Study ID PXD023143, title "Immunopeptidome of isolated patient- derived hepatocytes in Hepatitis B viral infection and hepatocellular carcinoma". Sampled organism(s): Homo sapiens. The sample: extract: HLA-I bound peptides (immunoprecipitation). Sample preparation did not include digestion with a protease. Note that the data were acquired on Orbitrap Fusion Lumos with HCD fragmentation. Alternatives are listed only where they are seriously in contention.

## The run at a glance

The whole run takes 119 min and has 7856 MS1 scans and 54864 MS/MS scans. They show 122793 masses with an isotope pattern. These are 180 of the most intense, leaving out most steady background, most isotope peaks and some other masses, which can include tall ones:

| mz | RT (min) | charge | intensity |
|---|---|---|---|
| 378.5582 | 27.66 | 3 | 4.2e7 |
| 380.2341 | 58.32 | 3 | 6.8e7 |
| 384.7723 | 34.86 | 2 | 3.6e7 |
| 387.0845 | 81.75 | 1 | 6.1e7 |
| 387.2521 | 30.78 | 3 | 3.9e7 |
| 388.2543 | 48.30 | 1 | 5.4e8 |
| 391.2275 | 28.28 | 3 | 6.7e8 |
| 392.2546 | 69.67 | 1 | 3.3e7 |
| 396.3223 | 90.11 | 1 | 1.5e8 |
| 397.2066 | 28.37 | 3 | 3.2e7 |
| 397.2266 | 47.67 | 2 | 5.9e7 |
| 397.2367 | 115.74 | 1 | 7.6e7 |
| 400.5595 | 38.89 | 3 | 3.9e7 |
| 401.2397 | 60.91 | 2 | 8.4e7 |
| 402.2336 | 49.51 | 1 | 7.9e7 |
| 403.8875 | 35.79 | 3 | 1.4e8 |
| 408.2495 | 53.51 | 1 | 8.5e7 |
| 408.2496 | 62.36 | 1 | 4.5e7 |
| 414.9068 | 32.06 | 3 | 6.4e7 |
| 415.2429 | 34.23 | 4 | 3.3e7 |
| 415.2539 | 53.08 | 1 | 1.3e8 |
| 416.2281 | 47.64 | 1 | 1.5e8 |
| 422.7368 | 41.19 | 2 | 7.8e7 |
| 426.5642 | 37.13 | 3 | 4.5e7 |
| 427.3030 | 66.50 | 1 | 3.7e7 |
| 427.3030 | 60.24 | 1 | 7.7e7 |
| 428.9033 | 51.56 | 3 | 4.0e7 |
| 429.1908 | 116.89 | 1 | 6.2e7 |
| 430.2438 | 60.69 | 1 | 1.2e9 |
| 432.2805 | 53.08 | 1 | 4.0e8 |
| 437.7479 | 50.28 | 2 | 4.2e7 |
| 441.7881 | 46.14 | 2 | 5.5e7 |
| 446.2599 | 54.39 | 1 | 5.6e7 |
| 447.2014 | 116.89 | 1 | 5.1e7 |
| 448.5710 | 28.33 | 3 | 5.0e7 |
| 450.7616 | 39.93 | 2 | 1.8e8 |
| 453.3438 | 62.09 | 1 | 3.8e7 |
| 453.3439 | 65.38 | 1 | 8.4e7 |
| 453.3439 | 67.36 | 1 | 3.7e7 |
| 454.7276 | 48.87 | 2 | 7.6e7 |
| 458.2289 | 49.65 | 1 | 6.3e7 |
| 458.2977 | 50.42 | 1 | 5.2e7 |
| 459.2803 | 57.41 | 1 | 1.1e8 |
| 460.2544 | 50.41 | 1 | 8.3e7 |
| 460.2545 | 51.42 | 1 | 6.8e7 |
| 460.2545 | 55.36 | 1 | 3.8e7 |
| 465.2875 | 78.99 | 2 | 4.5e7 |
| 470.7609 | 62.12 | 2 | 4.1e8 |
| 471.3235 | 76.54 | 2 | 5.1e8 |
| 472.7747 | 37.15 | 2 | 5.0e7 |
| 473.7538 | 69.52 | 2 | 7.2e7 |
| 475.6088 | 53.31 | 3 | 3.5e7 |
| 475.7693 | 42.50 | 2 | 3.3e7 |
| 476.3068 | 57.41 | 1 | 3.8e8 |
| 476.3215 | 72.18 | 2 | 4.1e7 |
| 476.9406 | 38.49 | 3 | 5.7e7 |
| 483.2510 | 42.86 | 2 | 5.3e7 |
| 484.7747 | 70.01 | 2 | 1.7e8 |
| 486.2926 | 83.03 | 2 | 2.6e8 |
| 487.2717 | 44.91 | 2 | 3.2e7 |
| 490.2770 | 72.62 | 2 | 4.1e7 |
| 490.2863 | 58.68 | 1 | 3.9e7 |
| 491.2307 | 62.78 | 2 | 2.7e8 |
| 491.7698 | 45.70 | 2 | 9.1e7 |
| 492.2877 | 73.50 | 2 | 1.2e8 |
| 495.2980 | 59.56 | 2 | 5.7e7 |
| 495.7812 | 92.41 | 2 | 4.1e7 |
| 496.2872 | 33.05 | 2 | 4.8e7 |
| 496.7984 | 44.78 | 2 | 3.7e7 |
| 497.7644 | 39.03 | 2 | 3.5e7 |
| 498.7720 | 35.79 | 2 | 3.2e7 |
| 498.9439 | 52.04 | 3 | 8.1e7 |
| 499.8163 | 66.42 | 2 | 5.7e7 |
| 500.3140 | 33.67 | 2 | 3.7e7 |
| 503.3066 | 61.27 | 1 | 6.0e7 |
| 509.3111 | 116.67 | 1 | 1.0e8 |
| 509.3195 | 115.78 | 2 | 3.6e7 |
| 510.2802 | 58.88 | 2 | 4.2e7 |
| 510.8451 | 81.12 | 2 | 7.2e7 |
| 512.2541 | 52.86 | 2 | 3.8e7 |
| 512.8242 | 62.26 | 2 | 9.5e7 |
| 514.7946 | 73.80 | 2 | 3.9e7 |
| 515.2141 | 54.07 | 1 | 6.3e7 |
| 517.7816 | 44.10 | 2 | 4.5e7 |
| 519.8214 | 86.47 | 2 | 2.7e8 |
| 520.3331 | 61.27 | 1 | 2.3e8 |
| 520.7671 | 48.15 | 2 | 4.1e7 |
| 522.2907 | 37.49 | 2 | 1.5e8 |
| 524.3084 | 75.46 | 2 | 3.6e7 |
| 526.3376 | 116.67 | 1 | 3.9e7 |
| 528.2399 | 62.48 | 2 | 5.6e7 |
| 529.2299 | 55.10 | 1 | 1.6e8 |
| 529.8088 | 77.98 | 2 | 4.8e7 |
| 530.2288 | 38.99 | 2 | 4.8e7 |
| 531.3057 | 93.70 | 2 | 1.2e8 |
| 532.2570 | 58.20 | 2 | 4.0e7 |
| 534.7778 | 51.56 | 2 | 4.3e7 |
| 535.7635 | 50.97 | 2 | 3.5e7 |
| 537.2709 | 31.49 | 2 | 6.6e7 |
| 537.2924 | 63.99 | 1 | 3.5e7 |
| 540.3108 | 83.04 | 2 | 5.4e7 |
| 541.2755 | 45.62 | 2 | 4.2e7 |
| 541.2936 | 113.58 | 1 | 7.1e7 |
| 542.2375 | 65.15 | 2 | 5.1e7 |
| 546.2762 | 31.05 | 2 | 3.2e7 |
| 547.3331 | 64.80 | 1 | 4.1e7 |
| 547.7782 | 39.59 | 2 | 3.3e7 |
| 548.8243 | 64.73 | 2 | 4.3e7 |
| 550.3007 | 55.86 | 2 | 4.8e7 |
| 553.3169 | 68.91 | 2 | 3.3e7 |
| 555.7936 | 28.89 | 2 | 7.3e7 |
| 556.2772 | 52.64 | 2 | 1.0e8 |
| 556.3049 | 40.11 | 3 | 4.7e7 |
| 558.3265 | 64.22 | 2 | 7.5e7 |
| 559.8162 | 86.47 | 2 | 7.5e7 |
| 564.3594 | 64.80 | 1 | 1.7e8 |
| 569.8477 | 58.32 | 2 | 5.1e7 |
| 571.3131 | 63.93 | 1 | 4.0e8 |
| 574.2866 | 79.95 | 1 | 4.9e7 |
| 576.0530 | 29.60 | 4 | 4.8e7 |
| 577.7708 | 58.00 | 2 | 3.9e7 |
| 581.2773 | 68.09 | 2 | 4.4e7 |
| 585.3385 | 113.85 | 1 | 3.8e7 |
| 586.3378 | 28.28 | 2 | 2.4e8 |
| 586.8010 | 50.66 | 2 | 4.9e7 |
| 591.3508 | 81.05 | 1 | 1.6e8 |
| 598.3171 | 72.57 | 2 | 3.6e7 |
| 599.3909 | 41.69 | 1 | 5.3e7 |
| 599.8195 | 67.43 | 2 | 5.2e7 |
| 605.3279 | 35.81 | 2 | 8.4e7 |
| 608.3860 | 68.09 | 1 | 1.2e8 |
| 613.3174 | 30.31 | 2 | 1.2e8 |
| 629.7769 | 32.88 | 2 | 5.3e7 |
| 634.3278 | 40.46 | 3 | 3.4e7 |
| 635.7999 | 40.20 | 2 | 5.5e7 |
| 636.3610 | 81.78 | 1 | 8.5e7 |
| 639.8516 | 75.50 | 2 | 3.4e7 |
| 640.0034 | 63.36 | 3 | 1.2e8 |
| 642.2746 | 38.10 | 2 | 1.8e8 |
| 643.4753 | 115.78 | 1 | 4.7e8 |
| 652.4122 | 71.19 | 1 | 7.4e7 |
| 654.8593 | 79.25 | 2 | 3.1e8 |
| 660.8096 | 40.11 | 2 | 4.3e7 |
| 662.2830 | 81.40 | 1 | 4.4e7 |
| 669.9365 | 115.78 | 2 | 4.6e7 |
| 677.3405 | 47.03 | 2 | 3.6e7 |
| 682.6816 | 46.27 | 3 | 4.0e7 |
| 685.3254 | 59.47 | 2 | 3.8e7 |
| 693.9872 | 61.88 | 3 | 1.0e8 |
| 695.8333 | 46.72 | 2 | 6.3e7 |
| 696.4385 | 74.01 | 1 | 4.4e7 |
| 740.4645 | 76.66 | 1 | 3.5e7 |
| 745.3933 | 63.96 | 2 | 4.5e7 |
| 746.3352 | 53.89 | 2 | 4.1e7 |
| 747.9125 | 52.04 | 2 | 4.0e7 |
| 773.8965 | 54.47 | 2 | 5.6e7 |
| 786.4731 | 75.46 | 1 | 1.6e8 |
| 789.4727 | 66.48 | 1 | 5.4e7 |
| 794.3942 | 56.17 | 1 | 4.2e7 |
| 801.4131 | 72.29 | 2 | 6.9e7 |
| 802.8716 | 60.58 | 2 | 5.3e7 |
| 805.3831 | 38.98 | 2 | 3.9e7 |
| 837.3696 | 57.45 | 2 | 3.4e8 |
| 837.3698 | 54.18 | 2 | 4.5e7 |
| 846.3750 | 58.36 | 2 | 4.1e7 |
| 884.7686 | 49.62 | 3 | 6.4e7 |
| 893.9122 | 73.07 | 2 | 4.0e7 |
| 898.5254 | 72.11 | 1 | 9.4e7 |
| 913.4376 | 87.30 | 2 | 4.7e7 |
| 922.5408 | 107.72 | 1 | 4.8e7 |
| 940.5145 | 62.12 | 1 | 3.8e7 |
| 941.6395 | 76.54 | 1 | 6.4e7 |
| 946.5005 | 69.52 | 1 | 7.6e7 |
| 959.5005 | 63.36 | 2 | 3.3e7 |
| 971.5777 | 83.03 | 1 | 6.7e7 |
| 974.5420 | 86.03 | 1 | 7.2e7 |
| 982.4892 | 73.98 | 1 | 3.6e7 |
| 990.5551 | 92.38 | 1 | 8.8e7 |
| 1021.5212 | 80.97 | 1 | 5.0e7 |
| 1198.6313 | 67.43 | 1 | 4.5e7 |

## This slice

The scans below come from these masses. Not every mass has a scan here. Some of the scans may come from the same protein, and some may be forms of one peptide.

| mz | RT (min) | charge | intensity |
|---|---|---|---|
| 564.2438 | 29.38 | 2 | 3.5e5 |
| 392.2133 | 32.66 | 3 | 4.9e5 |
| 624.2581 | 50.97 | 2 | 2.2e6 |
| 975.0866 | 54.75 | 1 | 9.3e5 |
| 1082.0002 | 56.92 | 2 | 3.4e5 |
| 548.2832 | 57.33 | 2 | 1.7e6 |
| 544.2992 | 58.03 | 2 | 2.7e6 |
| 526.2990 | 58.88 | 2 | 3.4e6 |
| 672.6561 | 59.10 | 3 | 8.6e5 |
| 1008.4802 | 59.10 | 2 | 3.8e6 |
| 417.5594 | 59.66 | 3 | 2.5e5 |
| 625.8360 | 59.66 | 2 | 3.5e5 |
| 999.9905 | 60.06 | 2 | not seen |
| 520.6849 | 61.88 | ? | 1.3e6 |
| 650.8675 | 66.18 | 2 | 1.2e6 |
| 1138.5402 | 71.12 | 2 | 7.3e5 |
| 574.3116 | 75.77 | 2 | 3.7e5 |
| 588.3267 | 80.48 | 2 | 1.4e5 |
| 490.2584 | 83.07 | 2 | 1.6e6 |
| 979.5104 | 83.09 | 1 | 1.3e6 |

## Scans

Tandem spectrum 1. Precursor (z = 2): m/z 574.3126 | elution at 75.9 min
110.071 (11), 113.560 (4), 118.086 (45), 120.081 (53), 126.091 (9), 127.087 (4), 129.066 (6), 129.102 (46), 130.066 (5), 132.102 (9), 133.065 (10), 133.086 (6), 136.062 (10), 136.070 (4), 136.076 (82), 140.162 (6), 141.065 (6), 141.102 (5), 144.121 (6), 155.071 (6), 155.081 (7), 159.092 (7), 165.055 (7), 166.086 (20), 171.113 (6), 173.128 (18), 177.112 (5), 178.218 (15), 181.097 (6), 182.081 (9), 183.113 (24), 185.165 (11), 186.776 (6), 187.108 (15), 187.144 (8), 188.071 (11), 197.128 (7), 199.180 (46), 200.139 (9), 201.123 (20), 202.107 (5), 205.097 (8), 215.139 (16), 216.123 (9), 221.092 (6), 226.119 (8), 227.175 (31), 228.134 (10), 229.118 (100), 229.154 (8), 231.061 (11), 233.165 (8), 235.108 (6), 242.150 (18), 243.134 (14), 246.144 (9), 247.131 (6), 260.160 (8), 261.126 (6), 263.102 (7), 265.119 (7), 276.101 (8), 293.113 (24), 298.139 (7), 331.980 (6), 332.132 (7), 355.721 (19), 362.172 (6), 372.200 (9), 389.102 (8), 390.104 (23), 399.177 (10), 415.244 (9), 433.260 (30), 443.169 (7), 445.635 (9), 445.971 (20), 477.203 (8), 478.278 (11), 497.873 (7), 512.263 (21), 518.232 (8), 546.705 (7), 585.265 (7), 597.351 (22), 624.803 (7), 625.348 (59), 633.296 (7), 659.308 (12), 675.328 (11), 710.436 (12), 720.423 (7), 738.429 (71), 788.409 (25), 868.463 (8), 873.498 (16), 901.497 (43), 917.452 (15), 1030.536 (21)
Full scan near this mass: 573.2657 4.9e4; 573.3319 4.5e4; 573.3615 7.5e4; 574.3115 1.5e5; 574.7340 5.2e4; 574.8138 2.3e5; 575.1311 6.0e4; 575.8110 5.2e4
Assignments: 118.086: y1 +V, 247.131: y2 +E, 227.175: b2 +LL, 478.278: b4 +NH, 625.348: b5 +F, 738.429: b6 +L, 901.497: b7 +Y, 1030.536: b8 +E, 229.118: y2-H2O, 720.423: b6-H2O, 199.180: a2, 597.351: a5, 710.436: a6, 873.498: a7, 399.177: int NHF, 512.263: int LNHF, 110.071: imm. H, 120.081: imm. F, 136.076: imm. Y
Call: LLNHFLYEV, confident, 99%

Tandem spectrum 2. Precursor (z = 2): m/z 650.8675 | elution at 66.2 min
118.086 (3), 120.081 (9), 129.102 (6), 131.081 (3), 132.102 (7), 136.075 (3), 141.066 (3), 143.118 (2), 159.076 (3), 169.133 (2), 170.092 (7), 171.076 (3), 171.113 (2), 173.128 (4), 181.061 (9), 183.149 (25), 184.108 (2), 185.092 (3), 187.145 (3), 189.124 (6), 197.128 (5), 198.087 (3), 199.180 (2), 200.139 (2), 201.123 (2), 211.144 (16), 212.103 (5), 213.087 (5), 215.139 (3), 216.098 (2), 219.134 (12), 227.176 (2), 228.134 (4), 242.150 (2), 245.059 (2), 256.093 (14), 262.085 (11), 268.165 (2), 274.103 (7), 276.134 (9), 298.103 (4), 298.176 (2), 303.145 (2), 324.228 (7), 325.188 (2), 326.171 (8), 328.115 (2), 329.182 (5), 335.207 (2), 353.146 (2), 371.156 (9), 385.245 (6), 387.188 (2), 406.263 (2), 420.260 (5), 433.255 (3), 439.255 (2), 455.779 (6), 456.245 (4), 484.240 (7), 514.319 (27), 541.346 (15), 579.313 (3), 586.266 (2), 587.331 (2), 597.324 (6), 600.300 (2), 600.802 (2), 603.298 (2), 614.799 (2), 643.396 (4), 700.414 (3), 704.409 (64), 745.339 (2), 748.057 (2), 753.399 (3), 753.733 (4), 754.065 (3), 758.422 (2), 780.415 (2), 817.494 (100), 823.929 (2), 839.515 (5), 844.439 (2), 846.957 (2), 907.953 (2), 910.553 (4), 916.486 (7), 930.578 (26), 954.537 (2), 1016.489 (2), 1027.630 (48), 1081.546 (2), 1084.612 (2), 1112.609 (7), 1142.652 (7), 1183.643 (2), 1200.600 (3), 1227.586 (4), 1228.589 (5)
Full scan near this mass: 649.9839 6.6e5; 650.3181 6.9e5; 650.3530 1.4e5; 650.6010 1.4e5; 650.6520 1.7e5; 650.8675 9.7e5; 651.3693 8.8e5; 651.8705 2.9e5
Assignments: 118.086: y1 +V, 189.124: y2 +A, 385.245: y4 +PV, 541.346: y5 +R, 704.409: y6 +Y, 817.494: y7 +L, 930.578: y8 +I, 1027.630: y9 +P, 514.319: y9++, 1142.652: y10 +D, 159.076: b2 +AS, 274.103: b3 +D, 371.156: b4 +P, 484.240: b5 +I, 597.324: b6 +L, 916.486: b8 +YR, 1112.609: b10 +PV, 1183.643: b11 +A, 171.113: y2-H2O, 141.066: b2-H2O, 256.093: b3-H2O, 353.146: b4-H2O, 579.313: b6-H2O, 131.081: a2, 456.245: a5, 1084.612: a10, 169.133: int PV-CO, 183.149: int PI-CO, 185.092: int DP-CO, 197.128: int PV, 199.180: int IL-CO, 211.144: int PI, 213.087: int DP, 227.176: int IL, 268.165: int PVA, 324.228: int PIL, 326.171: int DPI, 433.255: int LYR, 439.255: int DPIL, 643.396: int PILYR, 136.075: imm. Y
Call: ASDPILYRPVAV, confident, 99%

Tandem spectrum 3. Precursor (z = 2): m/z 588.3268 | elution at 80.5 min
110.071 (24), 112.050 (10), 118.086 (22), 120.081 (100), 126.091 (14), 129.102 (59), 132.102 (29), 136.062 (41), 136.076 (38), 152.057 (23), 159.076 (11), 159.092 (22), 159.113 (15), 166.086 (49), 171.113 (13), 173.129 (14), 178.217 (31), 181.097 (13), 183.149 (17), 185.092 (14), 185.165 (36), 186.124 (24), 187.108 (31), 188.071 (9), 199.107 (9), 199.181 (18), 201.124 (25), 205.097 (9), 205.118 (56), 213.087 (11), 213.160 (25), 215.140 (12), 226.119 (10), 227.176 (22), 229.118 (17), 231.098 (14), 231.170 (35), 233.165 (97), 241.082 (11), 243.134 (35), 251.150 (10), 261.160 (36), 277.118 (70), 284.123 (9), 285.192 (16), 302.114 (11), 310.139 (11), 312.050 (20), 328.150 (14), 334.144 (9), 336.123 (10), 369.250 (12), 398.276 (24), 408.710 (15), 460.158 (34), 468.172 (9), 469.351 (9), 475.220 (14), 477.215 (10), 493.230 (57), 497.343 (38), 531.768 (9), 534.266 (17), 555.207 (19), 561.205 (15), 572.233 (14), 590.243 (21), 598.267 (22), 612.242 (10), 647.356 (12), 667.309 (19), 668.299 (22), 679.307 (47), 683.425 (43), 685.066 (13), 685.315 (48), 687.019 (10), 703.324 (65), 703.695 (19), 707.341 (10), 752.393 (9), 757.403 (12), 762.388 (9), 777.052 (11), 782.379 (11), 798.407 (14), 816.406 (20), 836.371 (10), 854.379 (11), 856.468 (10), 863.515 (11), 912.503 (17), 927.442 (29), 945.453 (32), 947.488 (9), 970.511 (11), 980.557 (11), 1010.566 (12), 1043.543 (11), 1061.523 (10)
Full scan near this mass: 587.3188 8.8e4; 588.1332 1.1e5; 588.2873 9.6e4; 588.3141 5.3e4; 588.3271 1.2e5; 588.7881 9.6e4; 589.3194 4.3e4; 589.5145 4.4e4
Assignments: 166.086: y1 +F, 493.230: y4 +PTE, 679.307: y5 +W, 186.124: b2 +GK, 285.192: b3 +V, 398.276: b4 +L, 497.343: b5 +V, 683.425: b6 +W, 1010.566: b9 +PTE, 277.118: y2-H2O, 475.220: y4-H2O, 863.515: b8-H2O, 469.351: a5, 310.139: int PTE-H2O, 328.150: int PTE, 120.081: imm. F, 159.092: imm. W
Call: GKVLVWPTEF, confident, 99%

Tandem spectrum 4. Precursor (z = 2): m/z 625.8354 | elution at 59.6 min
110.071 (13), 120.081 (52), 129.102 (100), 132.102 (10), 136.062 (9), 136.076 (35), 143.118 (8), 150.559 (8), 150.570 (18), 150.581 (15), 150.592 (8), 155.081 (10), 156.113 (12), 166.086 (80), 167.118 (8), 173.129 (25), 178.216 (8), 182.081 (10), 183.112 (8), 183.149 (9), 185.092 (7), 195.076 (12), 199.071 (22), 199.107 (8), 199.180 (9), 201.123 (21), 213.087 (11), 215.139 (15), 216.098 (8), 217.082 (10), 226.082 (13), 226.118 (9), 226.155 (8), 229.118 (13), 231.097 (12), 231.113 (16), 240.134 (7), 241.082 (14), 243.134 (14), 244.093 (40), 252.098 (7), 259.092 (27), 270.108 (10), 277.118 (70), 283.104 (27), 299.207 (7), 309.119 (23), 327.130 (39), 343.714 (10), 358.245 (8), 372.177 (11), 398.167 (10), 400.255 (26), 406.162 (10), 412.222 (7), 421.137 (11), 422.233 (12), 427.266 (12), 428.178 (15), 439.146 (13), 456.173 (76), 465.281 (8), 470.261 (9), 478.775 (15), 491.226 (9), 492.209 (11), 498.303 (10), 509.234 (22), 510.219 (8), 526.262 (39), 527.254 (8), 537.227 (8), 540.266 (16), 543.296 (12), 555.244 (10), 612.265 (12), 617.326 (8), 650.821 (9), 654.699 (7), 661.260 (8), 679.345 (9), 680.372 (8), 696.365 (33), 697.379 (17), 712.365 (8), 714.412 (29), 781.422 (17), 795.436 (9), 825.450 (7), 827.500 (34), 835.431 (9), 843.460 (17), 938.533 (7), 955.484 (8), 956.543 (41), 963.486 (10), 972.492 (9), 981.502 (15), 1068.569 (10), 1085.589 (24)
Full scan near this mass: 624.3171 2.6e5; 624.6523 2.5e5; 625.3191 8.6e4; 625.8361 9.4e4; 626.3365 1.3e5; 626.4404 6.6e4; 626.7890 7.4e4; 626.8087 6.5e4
Assignments: 166.086: y1 +F, 358.245: b3 +KTK, 714.412: b6 +ENI, 827.500: b7 +L, 956.543: b8 +E, 478.775: b8++, 1085.589: b9 +E, 543.296: b9++, 277.118: y2-H2O, 406.162: y3-H2O, 470.261: b4-NH3, 938.533: b8-H2O, 1068.569: b9-NH3, 617.326: prec-NH3++, 372.177: int LEE, 120.081: imm. F
Call: KTKENILEEF, confident, 99%

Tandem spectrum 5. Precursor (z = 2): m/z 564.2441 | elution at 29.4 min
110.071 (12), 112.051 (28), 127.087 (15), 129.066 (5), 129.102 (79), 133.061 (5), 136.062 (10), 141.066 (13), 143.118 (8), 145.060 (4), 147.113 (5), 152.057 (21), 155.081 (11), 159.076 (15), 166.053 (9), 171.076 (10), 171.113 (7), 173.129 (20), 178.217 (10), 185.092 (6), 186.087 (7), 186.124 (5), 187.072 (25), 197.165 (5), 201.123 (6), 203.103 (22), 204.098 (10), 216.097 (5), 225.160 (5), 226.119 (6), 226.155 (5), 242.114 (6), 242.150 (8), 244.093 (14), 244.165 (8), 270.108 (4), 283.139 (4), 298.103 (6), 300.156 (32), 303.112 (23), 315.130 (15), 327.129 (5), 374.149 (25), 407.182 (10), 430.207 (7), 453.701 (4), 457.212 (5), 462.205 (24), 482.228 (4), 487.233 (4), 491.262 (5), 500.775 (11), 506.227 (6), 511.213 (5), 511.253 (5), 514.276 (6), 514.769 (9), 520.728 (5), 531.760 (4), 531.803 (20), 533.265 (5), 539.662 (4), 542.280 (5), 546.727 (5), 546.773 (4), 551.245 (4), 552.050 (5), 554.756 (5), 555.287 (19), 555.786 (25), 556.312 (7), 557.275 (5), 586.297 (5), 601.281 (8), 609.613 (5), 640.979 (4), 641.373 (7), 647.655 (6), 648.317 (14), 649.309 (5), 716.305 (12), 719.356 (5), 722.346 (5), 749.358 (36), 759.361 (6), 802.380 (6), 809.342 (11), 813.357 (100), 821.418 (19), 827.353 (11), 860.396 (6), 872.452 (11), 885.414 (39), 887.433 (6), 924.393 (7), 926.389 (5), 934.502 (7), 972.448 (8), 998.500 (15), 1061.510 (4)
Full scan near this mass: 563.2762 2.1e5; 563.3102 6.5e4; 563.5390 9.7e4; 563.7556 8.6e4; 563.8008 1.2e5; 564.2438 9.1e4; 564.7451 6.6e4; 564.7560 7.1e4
Assignments: 166.053: y1 +M(+15.99), 303.112: y2 +H, 374.149: y3 +A, 487.233: y4 +I, 601.281: y5 +N, 716.305: y6 +D, 813.357: y7 +P, 407.182: y7++, 187.072: b2 +AD, 315.130: b3 +Q, 749.358: y7-CH4SO, 924.393: y8-NH3, 462.205: y8-H2O++, 298.103: b3-NH3, 159.076: a2, 327.129: int PDN, 511.253: int PDNIA, 110.071: imm. H
Call: ADQPDNIAHM(+15.99), confident, 99%

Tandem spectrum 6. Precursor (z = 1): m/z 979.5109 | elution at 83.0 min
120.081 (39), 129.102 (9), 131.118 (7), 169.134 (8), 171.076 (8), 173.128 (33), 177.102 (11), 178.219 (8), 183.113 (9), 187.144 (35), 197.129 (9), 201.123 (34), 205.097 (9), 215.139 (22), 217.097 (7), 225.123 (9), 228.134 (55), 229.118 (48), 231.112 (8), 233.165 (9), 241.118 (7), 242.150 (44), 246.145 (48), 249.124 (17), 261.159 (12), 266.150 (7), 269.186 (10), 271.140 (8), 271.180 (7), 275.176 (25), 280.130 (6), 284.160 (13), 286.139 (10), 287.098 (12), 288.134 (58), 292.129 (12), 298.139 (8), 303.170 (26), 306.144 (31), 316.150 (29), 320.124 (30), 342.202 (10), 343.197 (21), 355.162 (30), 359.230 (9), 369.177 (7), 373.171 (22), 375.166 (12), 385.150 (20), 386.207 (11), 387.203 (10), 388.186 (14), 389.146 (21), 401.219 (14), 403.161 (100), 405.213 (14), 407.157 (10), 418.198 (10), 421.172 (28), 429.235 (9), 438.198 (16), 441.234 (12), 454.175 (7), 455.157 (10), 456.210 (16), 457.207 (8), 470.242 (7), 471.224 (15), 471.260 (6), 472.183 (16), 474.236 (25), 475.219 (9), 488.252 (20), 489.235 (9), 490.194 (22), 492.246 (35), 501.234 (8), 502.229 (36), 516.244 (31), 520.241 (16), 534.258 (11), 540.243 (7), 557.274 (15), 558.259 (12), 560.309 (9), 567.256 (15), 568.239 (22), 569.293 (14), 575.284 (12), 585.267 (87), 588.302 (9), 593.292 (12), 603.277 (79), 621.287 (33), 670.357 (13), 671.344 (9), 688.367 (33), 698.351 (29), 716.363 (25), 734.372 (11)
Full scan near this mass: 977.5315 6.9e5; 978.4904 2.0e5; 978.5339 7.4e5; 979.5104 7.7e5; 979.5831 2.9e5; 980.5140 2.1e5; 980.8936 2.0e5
Assignments: 246.145: y2 +QV, 359.230: y3 +I, 201.123: b2 +SL, 316.150: b3 +D, 373.171: b4 +G, 520.241: b5 +F, 621.287: b6 +T, 734.372: b7 +I, 228.134: y2-H2O, 355.162: b4-H2O, 502.229: b5-H2O, 603.277: b6-H2O, 716.363: b7-H2O, 173.128: a2, 492.246: a5, 593.292: a6, 286.139: int LDG, 288.134: int GFT-H2O, 306.144: int GFT, 320.124: int DGF, 343.197: int TIQ, 421.172: int DGFT, 120.081: imm. F
Call: SLDGFTIQV, confident, 98%

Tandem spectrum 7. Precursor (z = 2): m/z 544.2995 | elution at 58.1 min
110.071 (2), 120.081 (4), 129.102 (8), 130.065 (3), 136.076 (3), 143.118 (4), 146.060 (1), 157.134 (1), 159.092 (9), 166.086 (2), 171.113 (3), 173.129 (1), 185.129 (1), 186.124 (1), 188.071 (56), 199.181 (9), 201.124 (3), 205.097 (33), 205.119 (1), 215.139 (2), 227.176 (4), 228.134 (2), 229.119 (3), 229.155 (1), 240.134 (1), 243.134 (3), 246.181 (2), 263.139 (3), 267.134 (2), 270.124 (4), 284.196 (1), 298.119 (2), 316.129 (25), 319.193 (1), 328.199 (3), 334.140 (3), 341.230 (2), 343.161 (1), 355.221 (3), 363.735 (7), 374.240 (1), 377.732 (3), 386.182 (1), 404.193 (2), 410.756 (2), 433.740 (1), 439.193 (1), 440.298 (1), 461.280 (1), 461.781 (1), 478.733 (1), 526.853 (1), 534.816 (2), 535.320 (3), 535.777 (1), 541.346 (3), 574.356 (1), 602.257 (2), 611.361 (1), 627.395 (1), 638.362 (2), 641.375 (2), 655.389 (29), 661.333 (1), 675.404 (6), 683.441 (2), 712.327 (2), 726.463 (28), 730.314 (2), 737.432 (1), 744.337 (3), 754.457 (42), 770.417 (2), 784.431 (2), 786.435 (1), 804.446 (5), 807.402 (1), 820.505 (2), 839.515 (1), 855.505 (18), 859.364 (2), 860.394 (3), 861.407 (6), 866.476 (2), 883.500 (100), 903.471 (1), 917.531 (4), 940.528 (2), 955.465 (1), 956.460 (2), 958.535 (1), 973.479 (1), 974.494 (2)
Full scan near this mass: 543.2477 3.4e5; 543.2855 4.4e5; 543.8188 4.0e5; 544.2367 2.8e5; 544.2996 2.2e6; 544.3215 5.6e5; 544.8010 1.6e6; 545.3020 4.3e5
Assignments: 205.097: y1 +W, 334.140: y2 +E, 903.471: y7, 185.129: b2 +IA, 341.230: b3 +R, 440.298: b4 +V, 541.346: b5 +T, 655.389: b6 +N, 328.199: b6++, 754.457: b7 +V, 377.732: b7++, 883.500: b8 +E, 316.129: y2-H2O, 638.362: b6-NH3, 319.193: b6-H2O++, 737.432: b7-NH3, 866.476: b8-NH3, 433.740: b8-NH3++, 157.134: a2, 627.395: a6, 726.463: a7, 855.505: a8, 173.129: int VT-CO, 201.124: int VT, 229.119: int VE, 343.161: int NVE, 159.092: imm. W
Call: IARVTNVEW, confident, 99%

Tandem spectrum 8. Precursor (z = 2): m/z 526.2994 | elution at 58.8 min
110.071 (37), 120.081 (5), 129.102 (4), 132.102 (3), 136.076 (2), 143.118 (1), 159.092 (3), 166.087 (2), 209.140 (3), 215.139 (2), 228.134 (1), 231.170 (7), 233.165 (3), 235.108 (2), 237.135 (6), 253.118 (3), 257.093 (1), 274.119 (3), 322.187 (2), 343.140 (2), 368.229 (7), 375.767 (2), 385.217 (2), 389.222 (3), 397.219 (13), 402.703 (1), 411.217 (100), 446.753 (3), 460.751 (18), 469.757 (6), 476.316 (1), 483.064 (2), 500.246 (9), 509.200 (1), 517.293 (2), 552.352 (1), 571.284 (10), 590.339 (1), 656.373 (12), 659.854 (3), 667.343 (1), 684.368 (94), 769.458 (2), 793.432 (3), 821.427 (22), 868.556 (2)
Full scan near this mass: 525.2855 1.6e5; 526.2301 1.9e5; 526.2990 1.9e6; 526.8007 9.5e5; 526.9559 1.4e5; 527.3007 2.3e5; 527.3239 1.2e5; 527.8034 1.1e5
Assignments: 132.102: y1 +L, 231.170: y2 +V, 368.229: y3 +H, 552.352: y5 +AI, 385.217: b3 +RLD, 500.246: b4 +D, 571.284: b5 +A, 684.368: b6 +I, 821.427: b7 +H, 411.217: b7++, 460.751: b8++ +V, 667.343: b6-NH3, 402.703: b7-NH3++, 656.373: a6, 793.432: a7, 517.293: prec-H2O++, 209.140: int HV-CO, 237.135: int HV, 322.187: int AIH, 110.071: imm. H
Call: RLDDAIHVL, confident, 99%

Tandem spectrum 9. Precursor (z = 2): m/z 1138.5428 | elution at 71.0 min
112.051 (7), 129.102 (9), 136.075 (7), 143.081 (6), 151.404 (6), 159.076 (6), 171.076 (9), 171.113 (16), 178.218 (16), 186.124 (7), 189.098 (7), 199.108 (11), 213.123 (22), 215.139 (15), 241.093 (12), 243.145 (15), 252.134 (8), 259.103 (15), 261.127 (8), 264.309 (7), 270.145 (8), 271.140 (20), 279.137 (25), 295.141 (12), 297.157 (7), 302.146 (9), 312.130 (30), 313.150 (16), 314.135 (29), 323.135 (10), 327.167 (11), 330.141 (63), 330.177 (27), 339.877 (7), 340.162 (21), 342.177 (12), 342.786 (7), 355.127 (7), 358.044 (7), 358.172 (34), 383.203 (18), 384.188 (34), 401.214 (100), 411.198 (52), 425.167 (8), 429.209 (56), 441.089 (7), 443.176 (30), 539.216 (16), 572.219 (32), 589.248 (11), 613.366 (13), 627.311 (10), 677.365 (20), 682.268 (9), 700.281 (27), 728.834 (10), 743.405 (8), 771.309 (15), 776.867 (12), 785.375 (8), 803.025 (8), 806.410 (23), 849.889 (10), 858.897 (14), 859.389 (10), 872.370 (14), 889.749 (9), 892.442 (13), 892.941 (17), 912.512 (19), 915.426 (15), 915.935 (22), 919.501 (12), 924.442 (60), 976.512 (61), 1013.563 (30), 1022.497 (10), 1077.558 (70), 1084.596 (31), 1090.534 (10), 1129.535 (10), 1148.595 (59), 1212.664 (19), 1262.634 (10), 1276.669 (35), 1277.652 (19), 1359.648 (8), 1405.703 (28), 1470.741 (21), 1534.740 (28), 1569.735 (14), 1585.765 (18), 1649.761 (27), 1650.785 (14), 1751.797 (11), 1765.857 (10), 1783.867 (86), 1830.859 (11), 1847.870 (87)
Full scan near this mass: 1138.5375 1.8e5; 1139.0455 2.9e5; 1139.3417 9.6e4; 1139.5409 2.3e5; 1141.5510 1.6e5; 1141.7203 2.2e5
Assignments: 279.137: y2 +M(+15.99)L, 677.365: y5 +REI, 806.410: y6 +E, 919.501: y7 +L, 976.512: y8 +G, 1077.558: y9 +T, 1148.595: y10 +A, 1276.669: y11 +Q, 1405.703: y12 +E, 1534.740: y13 +E, 1649.761: y14 +D, 1847.870: y16 +PT, 924.442: y16++, 159.076: b2 +AS, 330.141: b5 +GGG, 429.209: b6 +V, 627.311: b8 +PT, 215.139: y2-CH4SO, 261.127: y2-H2O, 613.366: y5-CH4SO, 912.512: y8-CH4SO, 1013.563: y9-CH4SO, 1084.596: y10-CH4SO, 1212.664: y11-CH4SO, 1470.741: y13-CH4SO, 1585.765: y14-CH4SO, 1783.867: y16-CH4SO, 1830.859: y16-NH3, 892.442: y16-CH4SO++, 915.426: y16-H2O++, 915.935: y16-NH3++, 1022.497: y19-NH3++, 312.130: b5-H2O, 411.198: b6-H2O, 302.146: a5, 401.214: a6, 1129.535: prec-H2O++, 171.113: int GL, 199.108: int PT, 259.103: int SGGG, 271.140: int GGGV, 314.135: int PTD, 358.172: int QATG, 443.176: int PTDE, 572.219: int PTDEE, 700.281: int PTDEEQ, 892.941: y16-CH4SO++ isotope
Call: ASGGGVPTDEEQATGLEREIM(+15.99)L, confident, 99%

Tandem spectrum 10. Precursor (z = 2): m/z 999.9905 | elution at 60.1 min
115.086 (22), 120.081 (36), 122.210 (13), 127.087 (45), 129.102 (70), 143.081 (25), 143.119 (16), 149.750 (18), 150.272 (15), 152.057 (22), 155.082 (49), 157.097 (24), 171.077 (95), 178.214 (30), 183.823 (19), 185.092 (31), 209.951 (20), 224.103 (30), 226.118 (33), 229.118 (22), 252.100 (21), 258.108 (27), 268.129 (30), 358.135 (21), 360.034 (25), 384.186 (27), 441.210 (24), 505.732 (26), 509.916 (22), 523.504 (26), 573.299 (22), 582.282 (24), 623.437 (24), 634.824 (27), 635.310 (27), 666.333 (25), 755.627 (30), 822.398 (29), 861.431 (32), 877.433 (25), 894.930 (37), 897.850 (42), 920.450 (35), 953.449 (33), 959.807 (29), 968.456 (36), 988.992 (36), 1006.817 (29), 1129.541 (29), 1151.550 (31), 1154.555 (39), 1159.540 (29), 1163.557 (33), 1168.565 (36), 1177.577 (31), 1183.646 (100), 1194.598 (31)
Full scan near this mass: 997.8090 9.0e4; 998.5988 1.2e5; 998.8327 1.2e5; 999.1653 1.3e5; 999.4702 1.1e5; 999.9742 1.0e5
Assignments: -
Call: none found

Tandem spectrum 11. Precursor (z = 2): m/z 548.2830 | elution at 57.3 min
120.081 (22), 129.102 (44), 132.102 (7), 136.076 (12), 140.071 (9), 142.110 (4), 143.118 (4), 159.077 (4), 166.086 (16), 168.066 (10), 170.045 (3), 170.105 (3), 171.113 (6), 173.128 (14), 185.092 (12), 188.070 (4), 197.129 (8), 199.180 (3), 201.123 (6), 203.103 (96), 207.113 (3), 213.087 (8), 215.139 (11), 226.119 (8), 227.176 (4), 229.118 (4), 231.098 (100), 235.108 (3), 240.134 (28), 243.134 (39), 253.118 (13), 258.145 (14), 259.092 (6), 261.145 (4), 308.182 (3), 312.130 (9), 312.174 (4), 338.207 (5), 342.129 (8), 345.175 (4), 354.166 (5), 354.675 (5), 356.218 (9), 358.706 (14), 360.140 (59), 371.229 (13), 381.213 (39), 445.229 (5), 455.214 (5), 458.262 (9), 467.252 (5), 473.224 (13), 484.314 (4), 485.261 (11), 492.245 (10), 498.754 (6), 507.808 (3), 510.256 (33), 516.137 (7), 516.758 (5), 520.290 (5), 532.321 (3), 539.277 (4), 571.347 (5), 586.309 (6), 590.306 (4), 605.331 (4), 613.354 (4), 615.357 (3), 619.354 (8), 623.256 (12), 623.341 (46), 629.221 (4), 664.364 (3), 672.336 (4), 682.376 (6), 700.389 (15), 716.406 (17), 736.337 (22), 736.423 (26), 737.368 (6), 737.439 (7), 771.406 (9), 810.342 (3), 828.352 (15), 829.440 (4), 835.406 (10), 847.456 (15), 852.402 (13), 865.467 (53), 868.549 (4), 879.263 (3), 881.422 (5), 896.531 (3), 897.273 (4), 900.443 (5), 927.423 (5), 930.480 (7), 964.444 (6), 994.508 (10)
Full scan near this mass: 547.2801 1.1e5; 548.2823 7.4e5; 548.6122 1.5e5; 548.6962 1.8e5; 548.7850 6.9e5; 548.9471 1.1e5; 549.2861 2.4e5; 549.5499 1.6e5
Assignments: 166.086: y1 +F, 253.118: y2 +S, 381.213: y3 +K, 510.256: y4 +E, 623.341: y5 +L, 312.174: y5++, 736.423: y6 +I, 865.467: y7 +E, 994.508: y8 +E, 231.098: b2 +TE, 360.140: b3 +E, 473.224: b4 +I, 586.309: b5 +L, 930.480: b8 +EKS, 235.108: y2-H2O, 492.245: y4-H2O, 605.331: y5-H2O, 847.456: y7-H2O, 213.087: b2-H2O, 342.129: b3-H2O, 455.214: b4-H2O, 203.103: a2, 445.229: a4, 539.277: prec-H2O++, 199.180: int IL-CO, 215.139: int EI-CO, 227.176: int IL, 240.134: int EK-H2O, 243.134: int EI, 258.145: int EK, 259.092: int EE, 338.207: int EIL-H2O, 345.175: int EKS, 356.218: int EIL, 371.229: int LEK, 458.262: int LEKS, 484.314: int ILEK, 485.261: int EEIL, 120.081: imm. F
Call: TEEILEKSF, confident, 99%

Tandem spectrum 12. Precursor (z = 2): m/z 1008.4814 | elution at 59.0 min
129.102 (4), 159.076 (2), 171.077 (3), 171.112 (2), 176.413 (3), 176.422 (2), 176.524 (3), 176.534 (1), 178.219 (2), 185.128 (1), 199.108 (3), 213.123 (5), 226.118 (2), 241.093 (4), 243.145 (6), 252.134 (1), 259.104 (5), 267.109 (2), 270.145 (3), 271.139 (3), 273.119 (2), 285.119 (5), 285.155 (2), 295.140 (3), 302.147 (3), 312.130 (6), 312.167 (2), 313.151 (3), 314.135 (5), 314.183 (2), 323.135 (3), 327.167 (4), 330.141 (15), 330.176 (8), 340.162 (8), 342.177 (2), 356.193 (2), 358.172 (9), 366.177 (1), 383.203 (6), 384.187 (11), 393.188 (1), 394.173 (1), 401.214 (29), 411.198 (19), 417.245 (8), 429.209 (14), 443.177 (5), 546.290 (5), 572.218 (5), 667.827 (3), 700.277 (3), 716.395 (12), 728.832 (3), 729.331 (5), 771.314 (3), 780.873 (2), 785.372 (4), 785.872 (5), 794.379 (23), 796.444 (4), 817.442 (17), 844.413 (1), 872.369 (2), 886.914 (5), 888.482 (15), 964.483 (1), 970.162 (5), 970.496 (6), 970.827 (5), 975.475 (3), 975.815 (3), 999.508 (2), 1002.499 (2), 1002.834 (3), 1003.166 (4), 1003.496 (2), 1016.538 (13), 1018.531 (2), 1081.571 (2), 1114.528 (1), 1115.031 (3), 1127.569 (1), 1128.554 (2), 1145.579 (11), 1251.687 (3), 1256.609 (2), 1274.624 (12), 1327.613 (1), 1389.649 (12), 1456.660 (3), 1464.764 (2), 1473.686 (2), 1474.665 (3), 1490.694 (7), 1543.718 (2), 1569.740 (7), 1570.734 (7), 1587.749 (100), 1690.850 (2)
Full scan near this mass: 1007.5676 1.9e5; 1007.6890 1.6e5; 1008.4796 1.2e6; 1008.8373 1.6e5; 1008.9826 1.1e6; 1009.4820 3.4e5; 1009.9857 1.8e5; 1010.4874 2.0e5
Against scan 9, the neutral mass is about 260.12 Da lighter. The peaks in common include that scan's b2, b5 and b6. Moved by the same mass: scan 9's y5 to 417.245 (y3 here), y6 to 546.290 (y4 here), y8 to 716.395 (y6 here), y9 to 817.442 (y7 here), y10 to 888.482 (y8 here).
Assignments: 417.245: y3 +REI, 546.290: y4 +E, 716.395: y6 +GL, 817.442: y7 +T, 888.482: y8 +A, 1016.538: y9 +Q, 1145.579: y10 +E, 1274.624: y11 +E, 1389.649: y12 +D, 1490.694: y13 +T, 1587.749: y14 +P, 794.379: y14++, 159.076: b2 +AS, 273.119: b4 +GG, 330.141: b5 +G, 429.209: b6 +V, 999.508: y9-NH3, 1127.569: y10-H2O, 1128.554: y10-NH3, 1256.609: y11-H2O, 1569.740: y14-H2O, 1570.734: y14-NH3, 785.372: y14-H2O++, 785.872: y14-NH3++, 312.130: b5-H2O, 411.198: b6-H2O, 302.147: a5, 401.214: a6, 171.112: int GL, 199.108: int PT, 259.104: int SGGG, 271.139: int GGGV, 314.135: int PTD, 358.172: int QATG, 443.177: int PTDE, 572.218: int PTDEE, 700.277: int PTDEEQ
Call: ASGGGVPTDEEQATGLEREI, confident, 99%

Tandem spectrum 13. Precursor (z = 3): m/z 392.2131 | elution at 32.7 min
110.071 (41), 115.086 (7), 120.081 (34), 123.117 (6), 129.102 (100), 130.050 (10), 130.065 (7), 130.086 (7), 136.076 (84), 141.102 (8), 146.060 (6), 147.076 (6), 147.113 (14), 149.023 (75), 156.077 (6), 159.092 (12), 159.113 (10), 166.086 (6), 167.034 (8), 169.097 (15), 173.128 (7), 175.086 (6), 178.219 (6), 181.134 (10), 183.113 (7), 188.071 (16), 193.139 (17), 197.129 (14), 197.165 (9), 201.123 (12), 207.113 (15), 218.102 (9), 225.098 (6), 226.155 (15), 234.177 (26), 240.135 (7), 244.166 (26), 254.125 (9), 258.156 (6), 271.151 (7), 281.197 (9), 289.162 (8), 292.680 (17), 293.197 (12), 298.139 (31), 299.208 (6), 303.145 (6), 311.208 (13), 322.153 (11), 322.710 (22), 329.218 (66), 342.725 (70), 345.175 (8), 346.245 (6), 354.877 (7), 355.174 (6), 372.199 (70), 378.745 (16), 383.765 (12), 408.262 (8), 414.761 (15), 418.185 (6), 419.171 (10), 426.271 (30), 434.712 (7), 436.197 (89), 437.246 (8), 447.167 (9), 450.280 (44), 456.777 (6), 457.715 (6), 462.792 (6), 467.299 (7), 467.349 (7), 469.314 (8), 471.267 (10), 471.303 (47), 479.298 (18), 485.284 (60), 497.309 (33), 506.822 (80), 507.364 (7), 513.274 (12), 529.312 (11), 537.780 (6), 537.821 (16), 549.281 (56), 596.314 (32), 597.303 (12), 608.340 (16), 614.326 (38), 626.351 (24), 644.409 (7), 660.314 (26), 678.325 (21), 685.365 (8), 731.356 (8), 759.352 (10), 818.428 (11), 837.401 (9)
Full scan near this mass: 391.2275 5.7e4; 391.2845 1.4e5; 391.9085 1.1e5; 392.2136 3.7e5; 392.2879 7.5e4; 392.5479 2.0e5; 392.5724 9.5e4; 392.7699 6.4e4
Assignments: 322.153: y2 +RM(+15.99), 436.197: y3 +N, 549.281: y4 +I, 678.325: y5 +E, 329.218: b3 +KSL, 426.271: b4 +P, 497.309: b5 +A, 626.351: b6 +E, 258.156: y2-CH4SO, 372.199: y3-CH4SO, 418.185: y3-H2O, 419.171: y3-NH3, 485.284: y4-CH4SO, 614.326: y5-CH4SO, 660.314: y5-H2O, 685.365: y6-CH4SO, 731.356: y6-H2O, 311.208: b3-H2O, 408.262: b4-H2O, 479.298: b5-H2O, 608.340: b6-H2O, 469.314: a5, 298.139: int PAE, 513.274: int EINR
Call: KSLPAEINRM(+15.99), confident, 99%

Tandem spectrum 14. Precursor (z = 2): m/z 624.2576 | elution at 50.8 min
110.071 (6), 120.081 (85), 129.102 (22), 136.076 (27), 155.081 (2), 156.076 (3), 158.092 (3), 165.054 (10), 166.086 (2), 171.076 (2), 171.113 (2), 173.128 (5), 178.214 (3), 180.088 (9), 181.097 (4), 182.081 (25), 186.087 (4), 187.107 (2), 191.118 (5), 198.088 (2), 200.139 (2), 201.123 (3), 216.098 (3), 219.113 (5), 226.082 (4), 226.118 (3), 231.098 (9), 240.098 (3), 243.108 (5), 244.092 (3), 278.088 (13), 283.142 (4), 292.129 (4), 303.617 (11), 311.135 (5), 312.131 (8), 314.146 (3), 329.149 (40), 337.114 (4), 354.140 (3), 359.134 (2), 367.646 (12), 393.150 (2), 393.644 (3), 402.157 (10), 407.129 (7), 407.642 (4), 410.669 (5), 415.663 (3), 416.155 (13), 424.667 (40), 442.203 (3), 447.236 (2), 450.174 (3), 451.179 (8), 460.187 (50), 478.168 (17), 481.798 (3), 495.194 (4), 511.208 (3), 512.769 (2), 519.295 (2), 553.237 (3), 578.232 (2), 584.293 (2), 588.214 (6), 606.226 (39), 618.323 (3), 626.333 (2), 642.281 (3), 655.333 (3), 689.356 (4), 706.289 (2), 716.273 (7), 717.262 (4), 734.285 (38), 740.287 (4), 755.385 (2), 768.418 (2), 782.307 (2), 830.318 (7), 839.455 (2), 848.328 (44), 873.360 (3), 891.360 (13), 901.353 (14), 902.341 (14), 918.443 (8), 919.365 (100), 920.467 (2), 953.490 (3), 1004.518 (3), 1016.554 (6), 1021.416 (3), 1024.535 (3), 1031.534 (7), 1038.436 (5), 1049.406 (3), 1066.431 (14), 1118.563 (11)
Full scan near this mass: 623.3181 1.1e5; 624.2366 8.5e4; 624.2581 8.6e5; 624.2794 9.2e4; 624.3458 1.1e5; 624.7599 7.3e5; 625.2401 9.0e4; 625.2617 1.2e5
Assignments: 182.081: y1 +Y, 329.149: y2 +F, 171.113: b2 +GL, 460.187: b5 +EGC, 919.365: b9, 1066.431: b10 +F, 901.353: b9-H2O, 902.341: b9-NH3, 1049.406: b10-NH3, 1038.436: a10, 120.081: imm. F, 136.076: imm. Y
Call: GLEGCLCQDFY, leaning, 70%
Another precursor seems to contribute: YQKVVAGVANALAHKYH (3+), giving 156.076: y1, 292.129: b2, 447.236: y3, 519.295: b4, 584.293: y4, 655.333: y5, 768.418: y6, 839.455: y7, 953.490: y8, 1024.535: y9

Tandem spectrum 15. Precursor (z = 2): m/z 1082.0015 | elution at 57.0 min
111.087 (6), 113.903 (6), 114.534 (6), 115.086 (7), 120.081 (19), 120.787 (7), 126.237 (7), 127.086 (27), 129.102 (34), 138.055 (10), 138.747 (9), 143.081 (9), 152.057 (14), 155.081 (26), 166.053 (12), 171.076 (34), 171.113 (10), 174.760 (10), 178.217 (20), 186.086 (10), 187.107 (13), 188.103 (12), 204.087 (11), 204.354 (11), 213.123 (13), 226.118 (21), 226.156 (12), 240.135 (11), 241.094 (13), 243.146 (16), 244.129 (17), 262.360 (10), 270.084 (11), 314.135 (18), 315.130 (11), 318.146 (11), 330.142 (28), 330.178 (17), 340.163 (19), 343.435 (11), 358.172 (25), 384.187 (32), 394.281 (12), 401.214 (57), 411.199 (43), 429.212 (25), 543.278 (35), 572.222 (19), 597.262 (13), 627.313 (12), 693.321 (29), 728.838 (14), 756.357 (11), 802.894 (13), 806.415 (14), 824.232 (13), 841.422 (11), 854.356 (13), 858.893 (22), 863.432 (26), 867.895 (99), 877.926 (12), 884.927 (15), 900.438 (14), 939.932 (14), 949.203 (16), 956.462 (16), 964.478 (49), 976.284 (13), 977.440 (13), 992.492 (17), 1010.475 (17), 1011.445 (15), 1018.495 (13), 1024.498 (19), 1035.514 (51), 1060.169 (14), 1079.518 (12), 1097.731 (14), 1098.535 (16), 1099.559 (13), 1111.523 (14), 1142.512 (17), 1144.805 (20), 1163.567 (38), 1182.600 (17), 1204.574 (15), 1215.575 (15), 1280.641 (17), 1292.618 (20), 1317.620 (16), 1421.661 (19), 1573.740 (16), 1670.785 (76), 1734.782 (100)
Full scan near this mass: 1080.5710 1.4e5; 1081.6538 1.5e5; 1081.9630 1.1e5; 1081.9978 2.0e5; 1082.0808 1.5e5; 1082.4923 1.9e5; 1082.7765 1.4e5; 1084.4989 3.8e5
Compared with scan 9, the neutral mass is about 113.08 Da lighter. Shared peaks include scan 9's b5, b6 and b8. Moved by the same mass: that scan's y2 to 166.053 (y1 here), y6 to 693.321 (y5 here), y7 to 806.415 (y6 here), y8 to 863.432 (y7 here), y9 to 964.478 (y8 here).
Assignments: 166.053: y1 +M(+15.99), 693.321: y5, 806.415: y6 +L, 863.432: y7 +G, 964.478: y8 +T, 1035.514: y9 +A, 1163.567: y10 +Q, 1292.618: y11 +E, 1421.661: y12 +E, 1734.782: y15 +PTD, 867.895: y15++, 330.142: b5, 429.212: b6 +V, 627.313: b8 +PT, 1018.495: y9-NH3, 1573.740: y14-CH4SO, 1670.785: y15-CH4SO, 858.893: y15-H2O++, 411.199: b6-H2O, 188.103: a3, 401.214: a6, 314.135: int PTD, 358.172: int QATG, 572.222: int PTDEE
Call: ASGGGVPTDEEQATGLEREIM(+15.99), confident, 99%

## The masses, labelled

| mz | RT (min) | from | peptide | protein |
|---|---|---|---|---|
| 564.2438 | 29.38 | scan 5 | ADQPDNIAHM(+15.99) | UGT2B4 (or a close relative) |
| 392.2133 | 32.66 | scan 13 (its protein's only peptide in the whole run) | KSLPAEINRM(+15.99) | LRRC40 (rests on one peptide) |
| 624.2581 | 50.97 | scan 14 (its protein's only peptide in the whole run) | GLEGCLCQDFY (uncertain) | CPSF2, if the peptide is right (rests on one peptide) |
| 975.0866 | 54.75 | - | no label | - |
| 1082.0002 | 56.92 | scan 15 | ASGGGVPTDEEQATGLEREIM(+15.99) | COX5B |
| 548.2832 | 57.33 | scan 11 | TEEILEKSF | HNRNPR |
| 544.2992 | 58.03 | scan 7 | IARVTNVEW | PYCARD |
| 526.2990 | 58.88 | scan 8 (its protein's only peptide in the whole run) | RLDDAIHVL | TCF12 (or a close relative) (rests on one peptide) |
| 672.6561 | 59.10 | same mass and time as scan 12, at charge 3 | ASGGGVPTDEEQATGLEREI | COX5B |
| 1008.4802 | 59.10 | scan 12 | ASGGGVPTDEEQATGLEREI | COX5B |
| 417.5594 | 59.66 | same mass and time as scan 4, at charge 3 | KTKENILEEF | HNRNPR |
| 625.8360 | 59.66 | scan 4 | KTKENILEEF | HNRNPR |
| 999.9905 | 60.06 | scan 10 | no label | - |
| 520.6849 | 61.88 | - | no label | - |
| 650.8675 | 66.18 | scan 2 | ASDPILYRPVAV | PKM |
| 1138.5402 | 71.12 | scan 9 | ASGGGVPTDEEQATGLEREIM(+15.99)L | COX5B |
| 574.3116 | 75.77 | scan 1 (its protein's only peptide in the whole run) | LLNHFLYEV | AFM (rests on one peptide) |
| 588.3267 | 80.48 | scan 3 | GKVLVWPTEF | UGT2B4 |
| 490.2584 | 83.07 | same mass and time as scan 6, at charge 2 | SLDGFTIQV | OAS2 |
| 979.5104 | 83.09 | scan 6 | SLDGFTIQV | OAS2 |

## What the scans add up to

- Scans 3 and 5: 2 peptides of UDP-glucuronosyltransferase 2B4 (UGT2B4, P06133). These scans cover residues 24-33 and 397-406 of its 528 residues. 1 of the peptides could also come from a close relative.
- Scans 4 and 11: 2 peptides of Heterogeneous nuclear ribonucleoprotein R (HNRNPR, O43390). These scans cover residues 257-266 and 353-361 of its 633 residues.
- Scans 9, 12 and 15: 3 peptides of Cytochrome c oxidase subunit 5B, mitochondrial (COX5B, P10606). These scans cover residues 32-53 of its 129 residues.